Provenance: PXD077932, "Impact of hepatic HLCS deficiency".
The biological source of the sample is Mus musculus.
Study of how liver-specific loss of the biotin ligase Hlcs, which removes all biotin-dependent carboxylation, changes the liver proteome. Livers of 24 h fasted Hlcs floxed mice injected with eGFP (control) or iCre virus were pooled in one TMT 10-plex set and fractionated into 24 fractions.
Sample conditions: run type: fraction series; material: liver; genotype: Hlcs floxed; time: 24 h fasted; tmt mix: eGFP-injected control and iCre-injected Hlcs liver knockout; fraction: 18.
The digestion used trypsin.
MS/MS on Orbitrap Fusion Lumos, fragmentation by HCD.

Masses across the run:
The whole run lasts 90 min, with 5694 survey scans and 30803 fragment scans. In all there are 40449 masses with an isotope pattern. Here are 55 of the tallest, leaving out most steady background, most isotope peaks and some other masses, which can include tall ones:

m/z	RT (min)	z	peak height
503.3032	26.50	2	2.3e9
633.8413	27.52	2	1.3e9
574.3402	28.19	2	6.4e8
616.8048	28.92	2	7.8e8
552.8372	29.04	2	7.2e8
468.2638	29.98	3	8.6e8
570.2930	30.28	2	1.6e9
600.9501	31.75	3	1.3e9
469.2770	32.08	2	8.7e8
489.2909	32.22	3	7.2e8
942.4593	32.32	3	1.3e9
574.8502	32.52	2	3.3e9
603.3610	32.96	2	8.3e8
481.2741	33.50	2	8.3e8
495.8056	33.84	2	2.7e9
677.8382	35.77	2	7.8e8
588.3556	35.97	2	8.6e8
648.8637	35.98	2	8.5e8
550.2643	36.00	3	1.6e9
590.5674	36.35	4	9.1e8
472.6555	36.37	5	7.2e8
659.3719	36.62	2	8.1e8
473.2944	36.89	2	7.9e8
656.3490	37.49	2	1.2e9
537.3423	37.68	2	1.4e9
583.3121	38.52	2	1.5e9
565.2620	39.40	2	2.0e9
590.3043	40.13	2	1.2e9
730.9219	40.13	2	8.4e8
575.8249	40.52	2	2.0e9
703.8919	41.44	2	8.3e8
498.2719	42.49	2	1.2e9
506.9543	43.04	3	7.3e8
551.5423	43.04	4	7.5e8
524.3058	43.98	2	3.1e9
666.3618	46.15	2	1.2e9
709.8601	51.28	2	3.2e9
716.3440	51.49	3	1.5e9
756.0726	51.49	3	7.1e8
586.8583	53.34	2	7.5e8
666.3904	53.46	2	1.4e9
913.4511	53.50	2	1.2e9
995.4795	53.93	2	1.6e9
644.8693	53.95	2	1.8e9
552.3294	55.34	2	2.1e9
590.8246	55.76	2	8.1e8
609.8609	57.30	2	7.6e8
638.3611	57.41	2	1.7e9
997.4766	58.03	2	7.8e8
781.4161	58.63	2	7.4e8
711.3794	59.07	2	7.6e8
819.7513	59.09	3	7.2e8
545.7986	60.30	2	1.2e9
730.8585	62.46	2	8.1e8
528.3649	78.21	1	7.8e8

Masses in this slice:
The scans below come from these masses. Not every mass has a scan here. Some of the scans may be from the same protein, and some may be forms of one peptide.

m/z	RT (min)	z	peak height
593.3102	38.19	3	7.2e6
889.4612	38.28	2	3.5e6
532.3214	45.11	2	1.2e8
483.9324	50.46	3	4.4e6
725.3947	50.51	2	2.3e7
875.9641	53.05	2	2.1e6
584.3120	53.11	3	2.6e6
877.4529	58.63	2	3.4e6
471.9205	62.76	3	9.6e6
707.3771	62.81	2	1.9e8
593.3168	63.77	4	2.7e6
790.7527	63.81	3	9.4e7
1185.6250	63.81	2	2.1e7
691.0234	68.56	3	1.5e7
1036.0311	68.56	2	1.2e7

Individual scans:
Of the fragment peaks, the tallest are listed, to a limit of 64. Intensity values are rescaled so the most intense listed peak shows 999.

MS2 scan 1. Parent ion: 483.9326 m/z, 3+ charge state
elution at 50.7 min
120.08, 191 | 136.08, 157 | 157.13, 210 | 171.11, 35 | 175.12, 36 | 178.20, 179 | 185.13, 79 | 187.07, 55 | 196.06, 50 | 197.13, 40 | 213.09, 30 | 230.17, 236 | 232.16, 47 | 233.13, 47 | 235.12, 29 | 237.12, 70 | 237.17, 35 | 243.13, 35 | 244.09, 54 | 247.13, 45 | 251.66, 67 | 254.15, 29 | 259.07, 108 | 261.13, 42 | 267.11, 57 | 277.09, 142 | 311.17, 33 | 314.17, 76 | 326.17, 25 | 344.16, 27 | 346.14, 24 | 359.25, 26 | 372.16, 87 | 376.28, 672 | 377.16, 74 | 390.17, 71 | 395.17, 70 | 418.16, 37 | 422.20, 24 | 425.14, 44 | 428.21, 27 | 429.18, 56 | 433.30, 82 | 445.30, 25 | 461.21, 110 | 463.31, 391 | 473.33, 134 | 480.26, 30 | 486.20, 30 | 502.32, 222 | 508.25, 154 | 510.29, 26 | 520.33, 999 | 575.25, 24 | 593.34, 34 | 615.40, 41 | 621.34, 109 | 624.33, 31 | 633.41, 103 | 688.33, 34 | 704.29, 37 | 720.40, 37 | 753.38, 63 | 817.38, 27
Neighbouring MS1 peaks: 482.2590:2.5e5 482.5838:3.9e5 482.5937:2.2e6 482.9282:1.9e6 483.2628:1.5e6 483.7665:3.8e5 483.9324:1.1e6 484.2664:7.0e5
Candidates:
1) AIEM[Oxidation]LGGELGSK[TMT6plex] (confidence 99%)
Protein: Fumarate hydratase, mitochondrial (Fh, P97807)
Assigned peaks: 157.13 is a2, 171.11 is int. LG, 185.13 is b2, 187.07 is int. GE, 230.17 is intact tag, 232.16 is y2++, 233.13 is int. M[Oxidation]L-CO, 243.13 is int. IE, 244.09 is int. GGE, 251.66 is y3-H2O++, 259.07 is int. EM[Oxidation]-H2O, 261.13 is int. M[Oxidation]L, 277.09 is int. EM[Oxidation], 314.17 is b3, 359.25 is y1-NH3, 372.16 is int. IEM[Oxidation]-H2O, 376.28 is y1, 390.17 is int. IEM[Oxidation], 445.30 is y2-H2O, 461.21 is b4, 463.31 is y2, 502.32 is y3-H2O, 510.29 is b5-CH4SO, 520.33 is y3, 615.40 is y4-H2O, 624.33 is y10-H2O++, 633.41 is y4, 688.33 is b7, 753.38 is b8-CH4SO, 817.38 is b8

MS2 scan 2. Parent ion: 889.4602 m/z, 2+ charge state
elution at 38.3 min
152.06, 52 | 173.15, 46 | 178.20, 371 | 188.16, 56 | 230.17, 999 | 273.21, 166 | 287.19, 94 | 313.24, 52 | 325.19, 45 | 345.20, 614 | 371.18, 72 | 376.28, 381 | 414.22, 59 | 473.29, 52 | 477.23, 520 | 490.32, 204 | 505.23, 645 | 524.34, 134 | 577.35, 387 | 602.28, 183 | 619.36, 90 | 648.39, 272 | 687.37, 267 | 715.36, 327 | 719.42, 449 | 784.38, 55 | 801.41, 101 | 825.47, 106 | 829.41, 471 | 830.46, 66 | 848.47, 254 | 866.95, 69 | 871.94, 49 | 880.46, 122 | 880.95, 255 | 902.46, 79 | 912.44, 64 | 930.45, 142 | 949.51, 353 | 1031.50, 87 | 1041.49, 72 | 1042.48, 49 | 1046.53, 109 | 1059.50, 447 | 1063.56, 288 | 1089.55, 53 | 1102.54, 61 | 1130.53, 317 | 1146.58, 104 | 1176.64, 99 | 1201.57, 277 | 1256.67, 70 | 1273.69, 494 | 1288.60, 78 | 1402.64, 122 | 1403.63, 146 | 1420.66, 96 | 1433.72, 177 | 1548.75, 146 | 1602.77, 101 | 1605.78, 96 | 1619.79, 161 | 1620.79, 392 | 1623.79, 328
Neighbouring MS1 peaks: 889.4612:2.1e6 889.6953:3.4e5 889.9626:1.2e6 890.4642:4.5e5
Candidates:
1) [TMT6plex]-DC[Carbamidomethyl]PLNTEAASNK[TMT6plex] (confidence 99%)
Protein: AP-1 complex subunit beta-1 (Ap1b1, O35643)
Assigned peaks: 230.17 is intact tag, 325.19 is int. PLN, 345.20 is b1, 371.18 is int. C[Carbamidomethyl]PL, 376.28 is y1, 473.29 is y2-NH3, 477.23 is a2, 490.32 is y2, 505.23 is b2, 577.35 is y3, 602.28 is b3, 648.39 is y4, 687.37 is a4, 715.36 is b4, 719.42 is y5, 801.41 is a5, 829.41 is b5, 830.46 is y6-H2O, 848.47 is y6, 880.46 is prec-H2O++, 880.95 is prec-NH3++, 902.46 is a6, 912.44 is b6-H2O, 930.45 is b6, 949.51 is y7, 1031.50 is a7, 1041.49 is b7-H2O, 1042.48 is b7-NH3, 1046.53 is y8-NH3, 1059.50 is b7, 1063.56 is y8, 1102.54 is a8, 1130.53 is b8, 1176.64 is y9, 1201.57 is b9, 1256.67 is y10-NH3, 1273.69 is y10, 1288.60 is b10, 1402.64 is b11, 1433.72 is y11

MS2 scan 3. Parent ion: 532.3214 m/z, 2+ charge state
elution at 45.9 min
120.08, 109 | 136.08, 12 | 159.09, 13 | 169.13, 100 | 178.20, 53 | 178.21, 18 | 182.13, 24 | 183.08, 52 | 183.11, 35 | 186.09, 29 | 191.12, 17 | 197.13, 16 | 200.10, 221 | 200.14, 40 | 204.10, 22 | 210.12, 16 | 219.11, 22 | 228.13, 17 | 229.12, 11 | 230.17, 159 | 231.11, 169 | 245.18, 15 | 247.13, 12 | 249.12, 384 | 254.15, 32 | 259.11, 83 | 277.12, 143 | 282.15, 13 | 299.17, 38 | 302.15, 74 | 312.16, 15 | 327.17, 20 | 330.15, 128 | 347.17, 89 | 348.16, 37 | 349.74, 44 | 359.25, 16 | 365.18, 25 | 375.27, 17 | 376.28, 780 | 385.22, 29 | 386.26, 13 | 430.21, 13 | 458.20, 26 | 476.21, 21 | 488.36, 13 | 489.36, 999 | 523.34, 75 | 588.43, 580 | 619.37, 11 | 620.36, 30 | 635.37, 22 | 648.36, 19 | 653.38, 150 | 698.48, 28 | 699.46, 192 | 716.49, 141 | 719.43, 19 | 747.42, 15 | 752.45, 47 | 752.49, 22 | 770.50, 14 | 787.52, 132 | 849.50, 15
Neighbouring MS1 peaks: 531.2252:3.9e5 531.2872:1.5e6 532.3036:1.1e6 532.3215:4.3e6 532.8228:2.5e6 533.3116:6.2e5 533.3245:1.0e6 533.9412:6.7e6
Candidates:
1) EFAQVIK[TMT6plex] (confidence 98%)
Protein: Fumarate hydratase, mitochondrial (Fh, P97807)
Assigned peaks: 120.08 is imm(F), 191.12 is int. FA-CO, 200.10 is int. AQ, 200.14 is int. QV-CO, 219.11 is int. FA, 228.13 is int. QV, 230.17 is intact tag, 249.12 is a2, 259.11 is b2-H2O, 277.12 is b2, 299.17 is int. AQV, 330.15 is b3-H2O, 347.17 is int. FAQ, 348.16 is b3, 359.25 is y1-NH3, 376.28 is y1, 458.20 is b4-H2O, 476.21 is b4, 489.36 is y2, 588.43 is y3, 698.48 is y4-H2O, 699.46 is y4-NH3, 716.49 is y4, 770.50 is y5-NH3, 787.52 is y5

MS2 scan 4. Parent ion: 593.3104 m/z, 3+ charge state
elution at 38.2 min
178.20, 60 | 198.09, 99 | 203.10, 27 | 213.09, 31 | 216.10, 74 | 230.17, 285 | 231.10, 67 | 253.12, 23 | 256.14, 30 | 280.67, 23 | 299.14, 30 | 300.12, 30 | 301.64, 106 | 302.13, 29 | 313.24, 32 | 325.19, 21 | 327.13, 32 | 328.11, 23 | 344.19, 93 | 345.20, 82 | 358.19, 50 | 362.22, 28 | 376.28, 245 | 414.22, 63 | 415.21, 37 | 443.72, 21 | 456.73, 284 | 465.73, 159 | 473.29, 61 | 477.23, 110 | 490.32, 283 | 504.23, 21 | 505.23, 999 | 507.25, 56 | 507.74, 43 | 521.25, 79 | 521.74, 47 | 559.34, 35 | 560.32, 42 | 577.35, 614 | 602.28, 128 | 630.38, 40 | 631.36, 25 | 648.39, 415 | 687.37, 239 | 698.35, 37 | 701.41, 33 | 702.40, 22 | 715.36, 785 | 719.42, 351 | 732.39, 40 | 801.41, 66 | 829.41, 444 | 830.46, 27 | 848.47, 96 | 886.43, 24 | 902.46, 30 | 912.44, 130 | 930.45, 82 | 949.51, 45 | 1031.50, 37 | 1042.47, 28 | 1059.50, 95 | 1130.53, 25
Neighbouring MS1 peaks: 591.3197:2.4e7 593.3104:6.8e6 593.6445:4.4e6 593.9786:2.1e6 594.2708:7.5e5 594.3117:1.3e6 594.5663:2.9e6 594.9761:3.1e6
Same neutral mass as scan 2, in a different charge state and at about the same time. The peaks in common include scan 2's b8, y1, y2, y3, y4, y5, y6 and y7.
Candidates:
1) [TMT6plex]-DC[Carbamidomethyl]PLNTEAASNK[TMT6plex] (confidence 99%)
Protein: AP-1 complex subunit beta-1 (Ap1b1, O35643)
Assigned peaks: 198.09 is int. NT-H2O, 203.10 is int. TE-CO, 213.09 is int. TE-H2O, 216.10 is int. NT, 230.17 is intact tag, 231.10 is int. TE, 280.67 is y3-NH3++, 302.13 is int. TEA, 325.19 is int. PLN, 345.20 is b1, 376.28 is y1, 473.29 is y2-NH3, 477.23 is a2, 490.32 is y2, 505.23 is b2, 559.34 is y3-H2O, 560.32 is y3-NH3, 577.35 is y3, 602.28 is b3, 630.38 is y4-H2O, 631.36 is y4-NH3, 648.39 is y4, 687.37 is a4, 701.41 is y5-H2O, 702.40 is y5-NH3, 715.36 is b4, 719.42 is y5, 801.41 is a5, 829.41 is b5, 830.46 is y6-H2O, 848.47 is y6, 902.46 is a6, 912.44 is b6-H2O, 930.45 is b6, 949.51 is y7, 1031.50 is a7, 1042.47 is b7-NH3, 1059.50 is b7, 1130.53 is b8

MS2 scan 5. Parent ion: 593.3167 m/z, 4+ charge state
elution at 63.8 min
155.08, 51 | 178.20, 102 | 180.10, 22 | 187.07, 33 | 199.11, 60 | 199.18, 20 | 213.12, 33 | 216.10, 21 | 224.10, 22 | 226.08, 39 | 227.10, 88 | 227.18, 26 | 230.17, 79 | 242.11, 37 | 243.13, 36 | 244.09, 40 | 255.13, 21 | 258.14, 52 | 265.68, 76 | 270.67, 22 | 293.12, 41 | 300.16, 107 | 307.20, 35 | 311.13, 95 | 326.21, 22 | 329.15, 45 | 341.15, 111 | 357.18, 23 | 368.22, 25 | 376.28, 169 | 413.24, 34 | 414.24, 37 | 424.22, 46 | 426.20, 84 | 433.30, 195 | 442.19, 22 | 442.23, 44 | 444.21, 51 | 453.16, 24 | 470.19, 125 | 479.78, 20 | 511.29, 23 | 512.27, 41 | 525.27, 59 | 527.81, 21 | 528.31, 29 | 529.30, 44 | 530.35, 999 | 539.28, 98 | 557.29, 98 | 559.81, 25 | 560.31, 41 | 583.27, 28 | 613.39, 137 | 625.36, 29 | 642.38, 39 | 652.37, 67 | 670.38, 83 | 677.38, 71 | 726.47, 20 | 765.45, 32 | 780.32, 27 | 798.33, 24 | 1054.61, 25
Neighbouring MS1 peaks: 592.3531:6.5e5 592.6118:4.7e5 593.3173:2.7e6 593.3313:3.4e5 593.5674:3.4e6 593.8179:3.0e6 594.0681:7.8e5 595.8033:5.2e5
Candidates:
1) SGLGELILPENEPGSSIM[Oxidation]PGK[TMT6plex] (confidence 98%)
Protein: Fumarate hydratase, mitochondrial (Fh, P97807)
Assigned peaks: 155.08 is int. PG, 187.07 is int. GE, 199.11 is int. PE-CO, 199.18 is int. LI-CO, 216.10 is int. EN-CO, 224.10 is int. PGS-H2O, 226.08 is int. EN-H2O, 227.10 is int. PE, 227.18 is int. LI, 230.17 is intact tag, 242.11 is int. PGS, 243.13 is int. EL, 244.09 is int. EN, 258.14 is b3, 265.68 is y3++, 300.16 is int. LGE, 329.15 is int. PGSS, 341.15 is int. PEN, 357.18 is int. GLGE, 376.28 is y1, 413.24 is int. LGEL, 426.20 is b5-H2O, 433.30 is y2, 442.23 is int. PGSSI, 444.21 is b5, 470.19 is int. PENE, 527.81 is y9-CH4SO++, 529.30 is a6, 530.35 is y3, 539.28 is b6-H2O, 557.29 is b6, 559.81 is y9++, 613.39 is y4-CH4SO, 642.38 is a7, 652.37 is b7-H2O, 670.38 is b7, 677.38 is y4, 726.47 is y5-CH4SO, 765.45 is b8-H2O, 1054.61 is y9-CH4SO

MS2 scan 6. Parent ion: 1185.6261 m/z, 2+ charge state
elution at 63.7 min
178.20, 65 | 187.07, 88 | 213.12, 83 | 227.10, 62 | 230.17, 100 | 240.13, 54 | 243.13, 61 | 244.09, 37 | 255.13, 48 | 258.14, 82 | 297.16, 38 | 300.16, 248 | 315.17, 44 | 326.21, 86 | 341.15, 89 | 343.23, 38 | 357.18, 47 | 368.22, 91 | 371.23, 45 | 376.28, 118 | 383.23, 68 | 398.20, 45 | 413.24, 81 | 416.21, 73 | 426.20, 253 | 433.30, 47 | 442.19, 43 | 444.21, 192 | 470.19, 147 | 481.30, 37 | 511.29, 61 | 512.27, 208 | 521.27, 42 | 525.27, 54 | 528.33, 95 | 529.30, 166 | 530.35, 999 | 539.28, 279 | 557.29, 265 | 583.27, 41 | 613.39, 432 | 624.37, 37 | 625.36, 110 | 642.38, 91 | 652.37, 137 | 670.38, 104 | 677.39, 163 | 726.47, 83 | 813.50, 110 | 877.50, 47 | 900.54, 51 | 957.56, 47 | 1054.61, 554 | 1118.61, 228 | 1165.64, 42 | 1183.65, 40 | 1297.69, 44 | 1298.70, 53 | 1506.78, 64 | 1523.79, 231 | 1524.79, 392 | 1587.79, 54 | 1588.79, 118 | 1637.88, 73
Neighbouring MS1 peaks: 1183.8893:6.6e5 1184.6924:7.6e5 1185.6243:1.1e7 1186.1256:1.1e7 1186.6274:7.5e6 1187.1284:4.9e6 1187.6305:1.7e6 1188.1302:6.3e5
The same neutral mass as scan 5, in a different charge state and at about the same time. Recurring here: that scan's b3, b5, b6, b7, y1, y2, y3 and y4.
Candidates:
1) SGLGELILPENEPGSSIM[Oxidation]PGK[TMT6plex] (confidence 98%)
Protein: Fumarate hydratase, mitochondrial (Fh, P97807)
Assigned peaks: 230.17 is intact tag, 240.13 is b3-H2O, 258.14 is b3, 297.16 is b4-H2O, 300.16 is int. LGE, 315.17 is b4, 341.15 is int. PEN, 357.18 is int. GLGE, 376.28 is y1, 413.24 is int. LGEL, 416.21 is a5, 426.20 is b5-H2O, 433.30 is y2, 444.21 is b5, 470.19 is int. PENE, 529.30 is a6, 530.35 is y3, 539.28 is b6-H2O, 557.29 is b6, 613.39 is y4-CH4SO, 642.38 is a7, 652.37 is b7-H2O, 670.38 is b7, 677.39 is y4, 726.47 is y5-CH4SO, 813.50 is y6-CH4SO, 877.50 is y6, 900.54 is y7-CH4SO, 957.56 is y8-CH4SO, 1054.61 is y9-CH4SO, 1118.61 is y9, 1183.65 is y10-CH4SO, 1297.69 is y11-CH4SO, 1298.70 is y11-CH4SO iso1, 1523.79 is y13-CH4SO, 1524.79 is y13-CH4SO iso1, 1587.79 is y13

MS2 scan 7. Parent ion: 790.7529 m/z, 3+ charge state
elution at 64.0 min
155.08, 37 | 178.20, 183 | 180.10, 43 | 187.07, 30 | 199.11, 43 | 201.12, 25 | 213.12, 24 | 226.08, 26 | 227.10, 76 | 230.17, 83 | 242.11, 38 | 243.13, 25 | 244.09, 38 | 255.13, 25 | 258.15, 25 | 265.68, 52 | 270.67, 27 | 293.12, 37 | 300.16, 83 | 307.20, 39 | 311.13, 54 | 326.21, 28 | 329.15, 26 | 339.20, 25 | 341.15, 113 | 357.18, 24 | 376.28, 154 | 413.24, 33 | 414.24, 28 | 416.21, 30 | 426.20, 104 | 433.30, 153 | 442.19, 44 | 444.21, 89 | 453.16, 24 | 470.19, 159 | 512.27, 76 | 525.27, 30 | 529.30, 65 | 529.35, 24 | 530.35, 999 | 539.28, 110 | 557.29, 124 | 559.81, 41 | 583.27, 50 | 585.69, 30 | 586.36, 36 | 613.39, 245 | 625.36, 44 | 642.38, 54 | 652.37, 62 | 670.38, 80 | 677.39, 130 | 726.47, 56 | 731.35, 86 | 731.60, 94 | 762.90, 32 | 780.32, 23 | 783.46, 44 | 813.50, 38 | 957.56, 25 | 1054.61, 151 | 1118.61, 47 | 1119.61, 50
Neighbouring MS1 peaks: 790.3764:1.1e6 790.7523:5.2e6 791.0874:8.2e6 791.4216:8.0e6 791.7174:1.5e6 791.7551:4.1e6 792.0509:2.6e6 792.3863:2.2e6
Same neutral mass as scan 6, in a different charge state and at about the same time. Shared peaks include that scan's b5, b6, b7, y1, y2, y3, y4 and y9.
Candidates:
1) SGLGELILPENEPGSSIM[Oxidation]PGK[TMT6plex] (confidence 99%)
Protein: Fumarate hydratase, mitochondrial (Fh, P97807)
Assigned peaks: 155.08 is int. PG, 187.07 is int. GE, 199.11 is int. PE-CO, 201.12 is int. SI, 226.08 is int. EN-H2O, 227.10 is int. PE, 230.17 is intact tag, 242.11 is int. PGS, 243.13 is int. EL, 244.09 is int. EN, 258.15 is b3, 265.68 is y3++, 300.16 is int. LGE, 307.20 is y4-CH4SO++, 329.15 is int. PGSS, 339.20 is y4++, 341.15 is int. PEN, 357.18 is int. GLGE, 376.28 is y1, 413.24 is int. LGEL, 416.21 is a5, 426.20 is b5-H2O, 433.30 is y2, 444.21 is b5, 470.19 is int. PENE, 529.30 is a6, 530.35 is y3, 539.28 is b6-H2O, 557.29 is b6, 559.81 is y9++, 613.39 is y4-CH4SO, 642.38 is a7, 652.37 is b7-H2O, 670.38 is b7, 677.39 is y4, 726.47 is y5-CH4SO, 783.46 is b8, 813.50 is y6-CH4SO, 957.56 is y8-CH4SO, 1054.61 is y9-CH4SO, 1118.61 is y9, 1119.61 is y9 iso1

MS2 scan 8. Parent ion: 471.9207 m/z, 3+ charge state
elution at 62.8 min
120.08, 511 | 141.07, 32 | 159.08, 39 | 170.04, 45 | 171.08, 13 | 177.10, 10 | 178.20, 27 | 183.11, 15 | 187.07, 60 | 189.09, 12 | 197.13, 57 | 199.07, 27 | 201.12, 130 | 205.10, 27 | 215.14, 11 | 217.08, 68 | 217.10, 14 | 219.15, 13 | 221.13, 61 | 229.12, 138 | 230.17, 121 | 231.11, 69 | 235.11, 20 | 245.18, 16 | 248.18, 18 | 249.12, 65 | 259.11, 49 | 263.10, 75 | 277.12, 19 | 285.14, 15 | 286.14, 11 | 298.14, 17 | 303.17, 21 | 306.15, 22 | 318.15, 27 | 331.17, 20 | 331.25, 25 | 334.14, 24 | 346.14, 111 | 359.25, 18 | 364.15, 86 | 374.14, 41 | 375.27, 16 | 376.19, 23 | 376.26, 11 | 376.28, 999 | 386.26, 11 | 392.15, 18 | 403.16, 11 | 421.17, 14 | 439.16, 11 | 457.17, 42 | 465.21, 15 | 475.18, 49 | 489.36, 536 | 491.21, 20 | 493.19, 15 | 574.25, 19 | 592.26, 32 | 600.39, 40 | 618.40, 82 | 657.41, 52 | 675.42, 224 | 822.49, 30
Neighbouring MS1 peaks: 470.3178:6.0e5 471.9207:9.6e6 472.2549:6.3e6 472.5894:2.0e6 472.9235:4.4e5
Candidates:
1) VEFDTFGELK[TMT6plex] (confidence 99%)
Protein: Fumarate hydratase, mitochondrial (Fh, P97807)
Assigned peaks: 120.08 is imm(F), 159.08 is int. GE-CO, 177.10 is int. FG-CO, 187.07 is int. GE, 189.09 is int. DT-CO, 199.07 is int. DT-H2O, 201.12 is a2, 205.10 is int. FG, 217.08 is int. DT, 221.13 is int. TF-CO, 229.12 is b2, 230.17 is intact tag, 231.11 is int. TF-H2O, 235.11 is int. FD-CO, 245.18 is y2++, 249.12 is int. TF, 259.11 is int. EF-H2O, 263.10 is int. FD, 277.12 is int. EF, 306.15 is int. TFG, 334.14 is int. FGE, 346.14 is int. FDT-H2O, 359.25 is y1-NH3, 364.15 is int. FDT, 374.14 is int. EFD-H2O, 376.19 is b3, 376.28 is y1, 392.15 is int. EFD, 421.17 is int. DTFG, 489.36 is y2, 491.21 is b4, 493.19 is int. EFDT, 574.25 is b5-H2O, 592.26 is b5, 600.39 is y3-H2O, 618.40 is y3, 657.41 is y4-H2O, 675.42 is y4, 822.49 is y5

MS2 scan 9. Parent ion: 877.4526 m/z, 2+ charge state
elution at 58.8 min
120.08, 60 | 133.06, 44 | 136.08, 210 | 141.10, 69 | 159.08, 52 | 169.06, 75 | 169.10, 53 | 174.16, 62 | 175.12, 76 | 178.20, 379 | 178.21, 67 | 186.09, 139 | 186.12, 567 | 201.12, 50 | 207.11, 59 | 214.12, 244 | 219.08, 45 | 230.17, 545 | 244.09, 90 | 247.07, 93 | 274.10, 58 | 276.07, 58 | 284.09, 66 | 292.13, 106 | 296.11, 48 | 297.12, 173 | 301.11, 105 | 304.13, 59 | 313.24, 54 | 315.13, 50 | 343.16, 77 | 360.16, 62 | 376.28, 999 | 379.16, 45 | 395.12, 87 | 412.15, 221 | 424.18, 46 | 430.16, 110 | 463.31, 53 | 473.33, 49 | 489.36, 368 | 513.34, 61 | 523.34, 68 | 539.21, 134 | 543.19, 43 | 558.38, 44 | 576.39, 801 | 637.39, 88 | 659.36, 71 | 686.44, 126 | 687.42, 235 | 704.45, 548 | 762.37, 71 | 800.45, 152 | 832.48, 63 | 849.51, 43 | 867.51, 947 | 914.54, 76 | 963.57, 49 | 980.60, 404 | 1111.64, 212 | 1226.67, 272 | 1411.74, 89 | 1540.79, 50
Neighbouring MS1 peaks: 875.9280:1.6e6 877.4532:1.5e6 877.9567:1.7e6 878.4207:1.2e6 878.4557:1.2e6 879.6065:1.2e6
Candidates:
1) NVEGQDMLYQSLK[TMT6plex] (confidence 99%)
Protein: AP-1 complex subunit beta-1 (Ap1b1, O35643) (or a close relative)
Assigned peaks: 136.08 is imm(Y), 186.09 is int. GQ, 186.12 is a2, 201.12 is int. SL, 214.12 is b2, 219.08 is int. DM-CO, 230.17 is intact tag, 244.09 is int. QD, 247.07 is int. DM, 292.13 is int. YQ, 297.12 is int. EGQ-H2O, 301.11 is int. GQD, 315.13 is int. EGQ, 343.16 is b3, 360.16 is int. DML, 376.28 is y1, 379.16 is int. YQS, 430.16 is int. EGQD, 489.36 is y2, 558.38 is y3-H2O, 576.39 is y3, 686.44 is y4-H2O, 687.42 is y4-NH3, 704.45 is y4, 849.51 is y5-H2O, 867.51 is y5, 963.57 is y6-NH3, 980.60 is y6, 1111.64 is y7, 1226.67 is y8, 1411.74 is y10, 1540.79 is y11

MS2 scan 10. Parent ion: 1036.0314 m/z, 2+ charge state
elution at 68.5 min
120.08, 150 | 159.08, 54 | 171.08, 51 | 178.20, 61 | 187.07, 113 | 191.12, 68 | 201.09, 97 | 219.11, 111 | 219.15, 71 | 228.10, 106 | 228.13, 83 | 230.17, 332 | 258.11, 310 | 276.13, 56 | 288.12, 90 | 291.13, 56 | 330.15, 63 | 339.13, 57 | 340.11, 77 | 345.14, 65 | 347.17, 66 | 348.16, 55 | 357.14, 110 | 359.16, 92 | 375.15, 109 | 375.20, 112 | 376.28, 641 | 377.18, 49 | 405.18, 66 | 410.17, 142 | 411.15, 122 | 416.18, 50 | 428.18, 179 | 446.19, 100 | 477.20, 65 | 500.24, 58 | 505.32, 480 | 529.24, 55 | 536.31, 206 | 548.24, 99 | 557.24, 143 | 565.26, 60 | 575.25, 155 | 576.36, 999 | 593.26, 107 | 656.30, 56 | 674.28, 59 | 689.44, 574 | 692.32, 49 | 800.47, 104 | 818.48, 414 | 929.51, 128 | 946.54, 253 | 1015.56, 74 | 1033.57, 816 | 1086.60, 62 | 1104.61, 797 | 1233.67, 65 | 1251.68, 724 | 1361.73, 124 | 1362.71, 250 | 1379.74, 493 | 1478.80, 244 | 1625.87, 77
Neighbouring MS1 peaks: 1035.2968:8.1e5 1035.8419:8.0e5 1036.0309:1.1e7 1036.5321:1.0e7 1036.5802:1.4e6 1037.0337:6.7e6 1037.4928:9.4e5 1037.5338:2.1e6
Candidates:
1) STGEAFVQFASQEIAEK[TMT6plex] (confidence 99%)
Protein: Heterogeneous nuclear ribonucleoprotein H2 (Hnrnph2, P70333) (or a close relative)
Assigned peaks: 120.08 is imm(F), 159.08 is int. TG, 171.08 is b2-H2O, 187.07 is int. GE, 191.12 is int. AF-CO, 201.09 is int. EA, 219.11 is int. AF, 228.10 is b3-H2O, 228.13 is int. VQ, 230.17 is intact tag, 258.11 is int. QE, 276.13 is int. QF, 288.12 is int. TGE, 330.15 is int. EAF-H2O, 345.14 is int. SQE, 347.17 is int. QFA, 348.16 is int. EAF, 357.14 is b4-H2O, 359.16 is int. TGEA, 375.15 is b4, 375.20 is int. FVQ, 376.28 is y1, 405.18 is int. GEAF, 416.18 is int. ASQE, 428.18 is b5-H2O, 446.19 is b5, 505.32 is y2, 565.26 is a6, 575.25 is b6-H2O, 576.36 is y3, 593.26 is b6, 689.44 is y4, 692.32 is b7, 800.47 is y5-H2O, 818.48 is y5, 929.51 is y6-NH3, 946.54 is y6, 1015.56 is y7-H2O, 1033.57 is y7, 1086.60 is y8-H2O, 1104.61 is y8, 1233.67 is y9-H2O, 1251.68 is y9, 1361.73 is y10-H2O, 1362.71 is y10-NH3, 1379.74 is y10, 1478.80 is y11, 1625.87 is y12

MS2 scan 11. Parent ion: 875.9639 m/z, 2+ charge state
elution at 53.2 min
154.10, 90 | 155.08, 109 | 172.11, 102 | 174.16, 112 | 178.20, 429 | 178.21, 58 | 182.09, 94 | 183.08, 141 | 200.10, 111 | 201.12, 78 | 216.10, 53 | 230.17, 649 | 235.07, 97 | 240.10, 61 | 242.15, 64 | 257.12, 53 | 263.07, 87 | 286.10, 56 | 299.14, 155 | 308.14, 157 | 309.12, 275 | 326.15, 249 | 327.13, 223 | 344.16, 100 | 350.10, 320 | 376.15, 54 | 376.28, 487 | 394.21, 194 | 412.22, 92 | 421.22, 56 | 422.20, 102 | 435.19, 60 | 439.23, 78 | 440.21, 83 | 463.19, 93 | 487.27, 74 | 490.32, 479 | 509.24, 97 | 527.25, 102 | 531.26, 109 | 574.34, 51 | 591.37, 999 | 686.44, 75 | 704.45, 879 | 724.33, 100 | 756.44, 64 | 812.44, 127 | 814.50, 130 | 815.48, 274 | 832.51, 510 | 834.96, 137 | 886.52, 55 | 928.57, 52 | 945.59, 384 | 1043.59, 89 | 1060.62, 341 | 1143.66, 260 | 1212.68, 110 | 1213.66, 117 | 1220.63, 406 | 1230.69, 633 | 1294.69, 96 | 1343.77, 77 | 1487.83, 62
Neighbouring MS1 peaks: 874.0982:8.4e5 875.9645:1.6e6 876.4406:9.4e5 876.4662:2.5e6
Candidates:
1) QAGSISM[Oxidation]DLQLTNK[TMT6plex] (confidence 99%)
Protein: AP-1 complex subunit beta-1 (Ap1b1, O35643)
Assigned peaks: 172.11 is a2, 182.09 is b2-H2O, 183.08 is b2-NH3, 200.10 is b2, 201.12 is int. SI, 216.10 is int. TN, 230.17 is intact tag, 235.07 is int. SM[Oxidation], 240.10 is b3-NH3, 242.15 is int. LQ, 257.12 is b3, 263.07 is int. M[Oxidation]D, 326.15 is b4-H2O, 327.13 is b4-NH3, 344.16 is b4, 350.10 is int. SM[Oxidation]D, 376.15 is int. M[Oxidation]DL, 376.28 is y1, 435.19 is int. SISM[Oxidation], 439.23 is b5-H2O, 440.21 is b5-NH3, 463.19 is int. ISM[Oxidation]D, 490.32 is y2, 527.25 is b6-NH3, 574.34 is y3-NH3, 591.37 is y3, 686.44 is y4-H2O, 704.45 is y4, 814.50 is y5-H2O, 815.48 is y5-NH3, 832.51 is y5, 928.57 is y6-NH3, 945.59 is y6, 1043.59 is y7-NH3, 1060.62 is y7, 1143.66 is y8-CH4SO, 1230.69 is y9-CH4SO, 1294.69 is y9, 1343.77 is y10-CH4SO, 1487.83 is y12-CH4SO

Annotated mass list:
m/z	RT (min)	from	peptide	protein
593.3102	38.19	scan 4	[TMT6plex]-DC[Carbamidomethyl]PLNTEAASNK[TMT6plex]	Ap1b1
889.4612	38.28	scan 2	[TMT6plex]-DC[Carbamidomethyl]PLNTEAASNK[TMT6plex]	Ap1b1
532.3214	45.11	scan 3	EFAQVIK[TMT6plex]	Fh
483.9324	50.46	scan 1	AIEM[Oxidation]LGGELGSK[TMT6plex]	Fh
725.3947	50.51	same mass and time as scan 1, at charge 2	AIEM[Oxidation]LGGELGSK[TMT6plex]	Fh
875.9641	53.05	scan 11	QAGSISM[Oxidation]DLQLTNK[TMT6plex]	Ap1b1
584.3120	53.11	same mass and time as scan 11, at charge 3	QAGSISM[Oxidation]DLQLTNK[TMT6plex]	Ap1b1
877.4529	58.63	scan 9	NVEGQDMLYQSLK[TMT6plex]	Ap1b1 (or a close relative)
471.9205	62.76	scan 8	VEFDTFGELK[TMT6plex]	Fh
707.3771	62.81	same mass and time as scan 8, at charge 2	VEFDTFGELK[TMT6plex]	Fh
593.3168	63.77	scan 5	SGLGELILPENEPGSSIM[Oxidation]PGK[TMT6plex]	Fh
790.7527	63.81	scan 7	SGLGELILPENEPGSSIM[Oxidation]PGK[TMT6plex]	Fh
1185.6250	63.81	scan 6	SGLGELILPENEPGSSIM[Oxidation]PGK[TMT6plex]	Fh
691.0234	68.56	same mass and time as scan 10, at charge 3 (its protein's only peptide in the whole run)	STGEAFVQFASQEIAEK[TMT6plex]	Hnrnph2 (or a close relative) (rests on one peptide)
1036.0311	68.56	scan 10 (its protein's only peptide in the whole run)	STGEAFVQFASQEIAEK[TMT6plex]	Hnrnph2 (or a close relative) (rests on one peptide)

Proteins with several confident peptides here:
- Scans 1, 3, 5, 6, 7 and 8: 4 peptides of Fumarate hydratase, mitochondrial (Fh, P97807). These scans cover residues 49-58, 158-169, 221-227 and 348-368 of its 507 residues.
- Scans 2, 4, 9 and 11: 3 peptides of AP-1 complex subunit beta-1 (Ap1b1, O35643). These scans cover residues 738-751, 862-873 and 886-898 of its 943 residues. 1 of the peptides could also come from a close relative.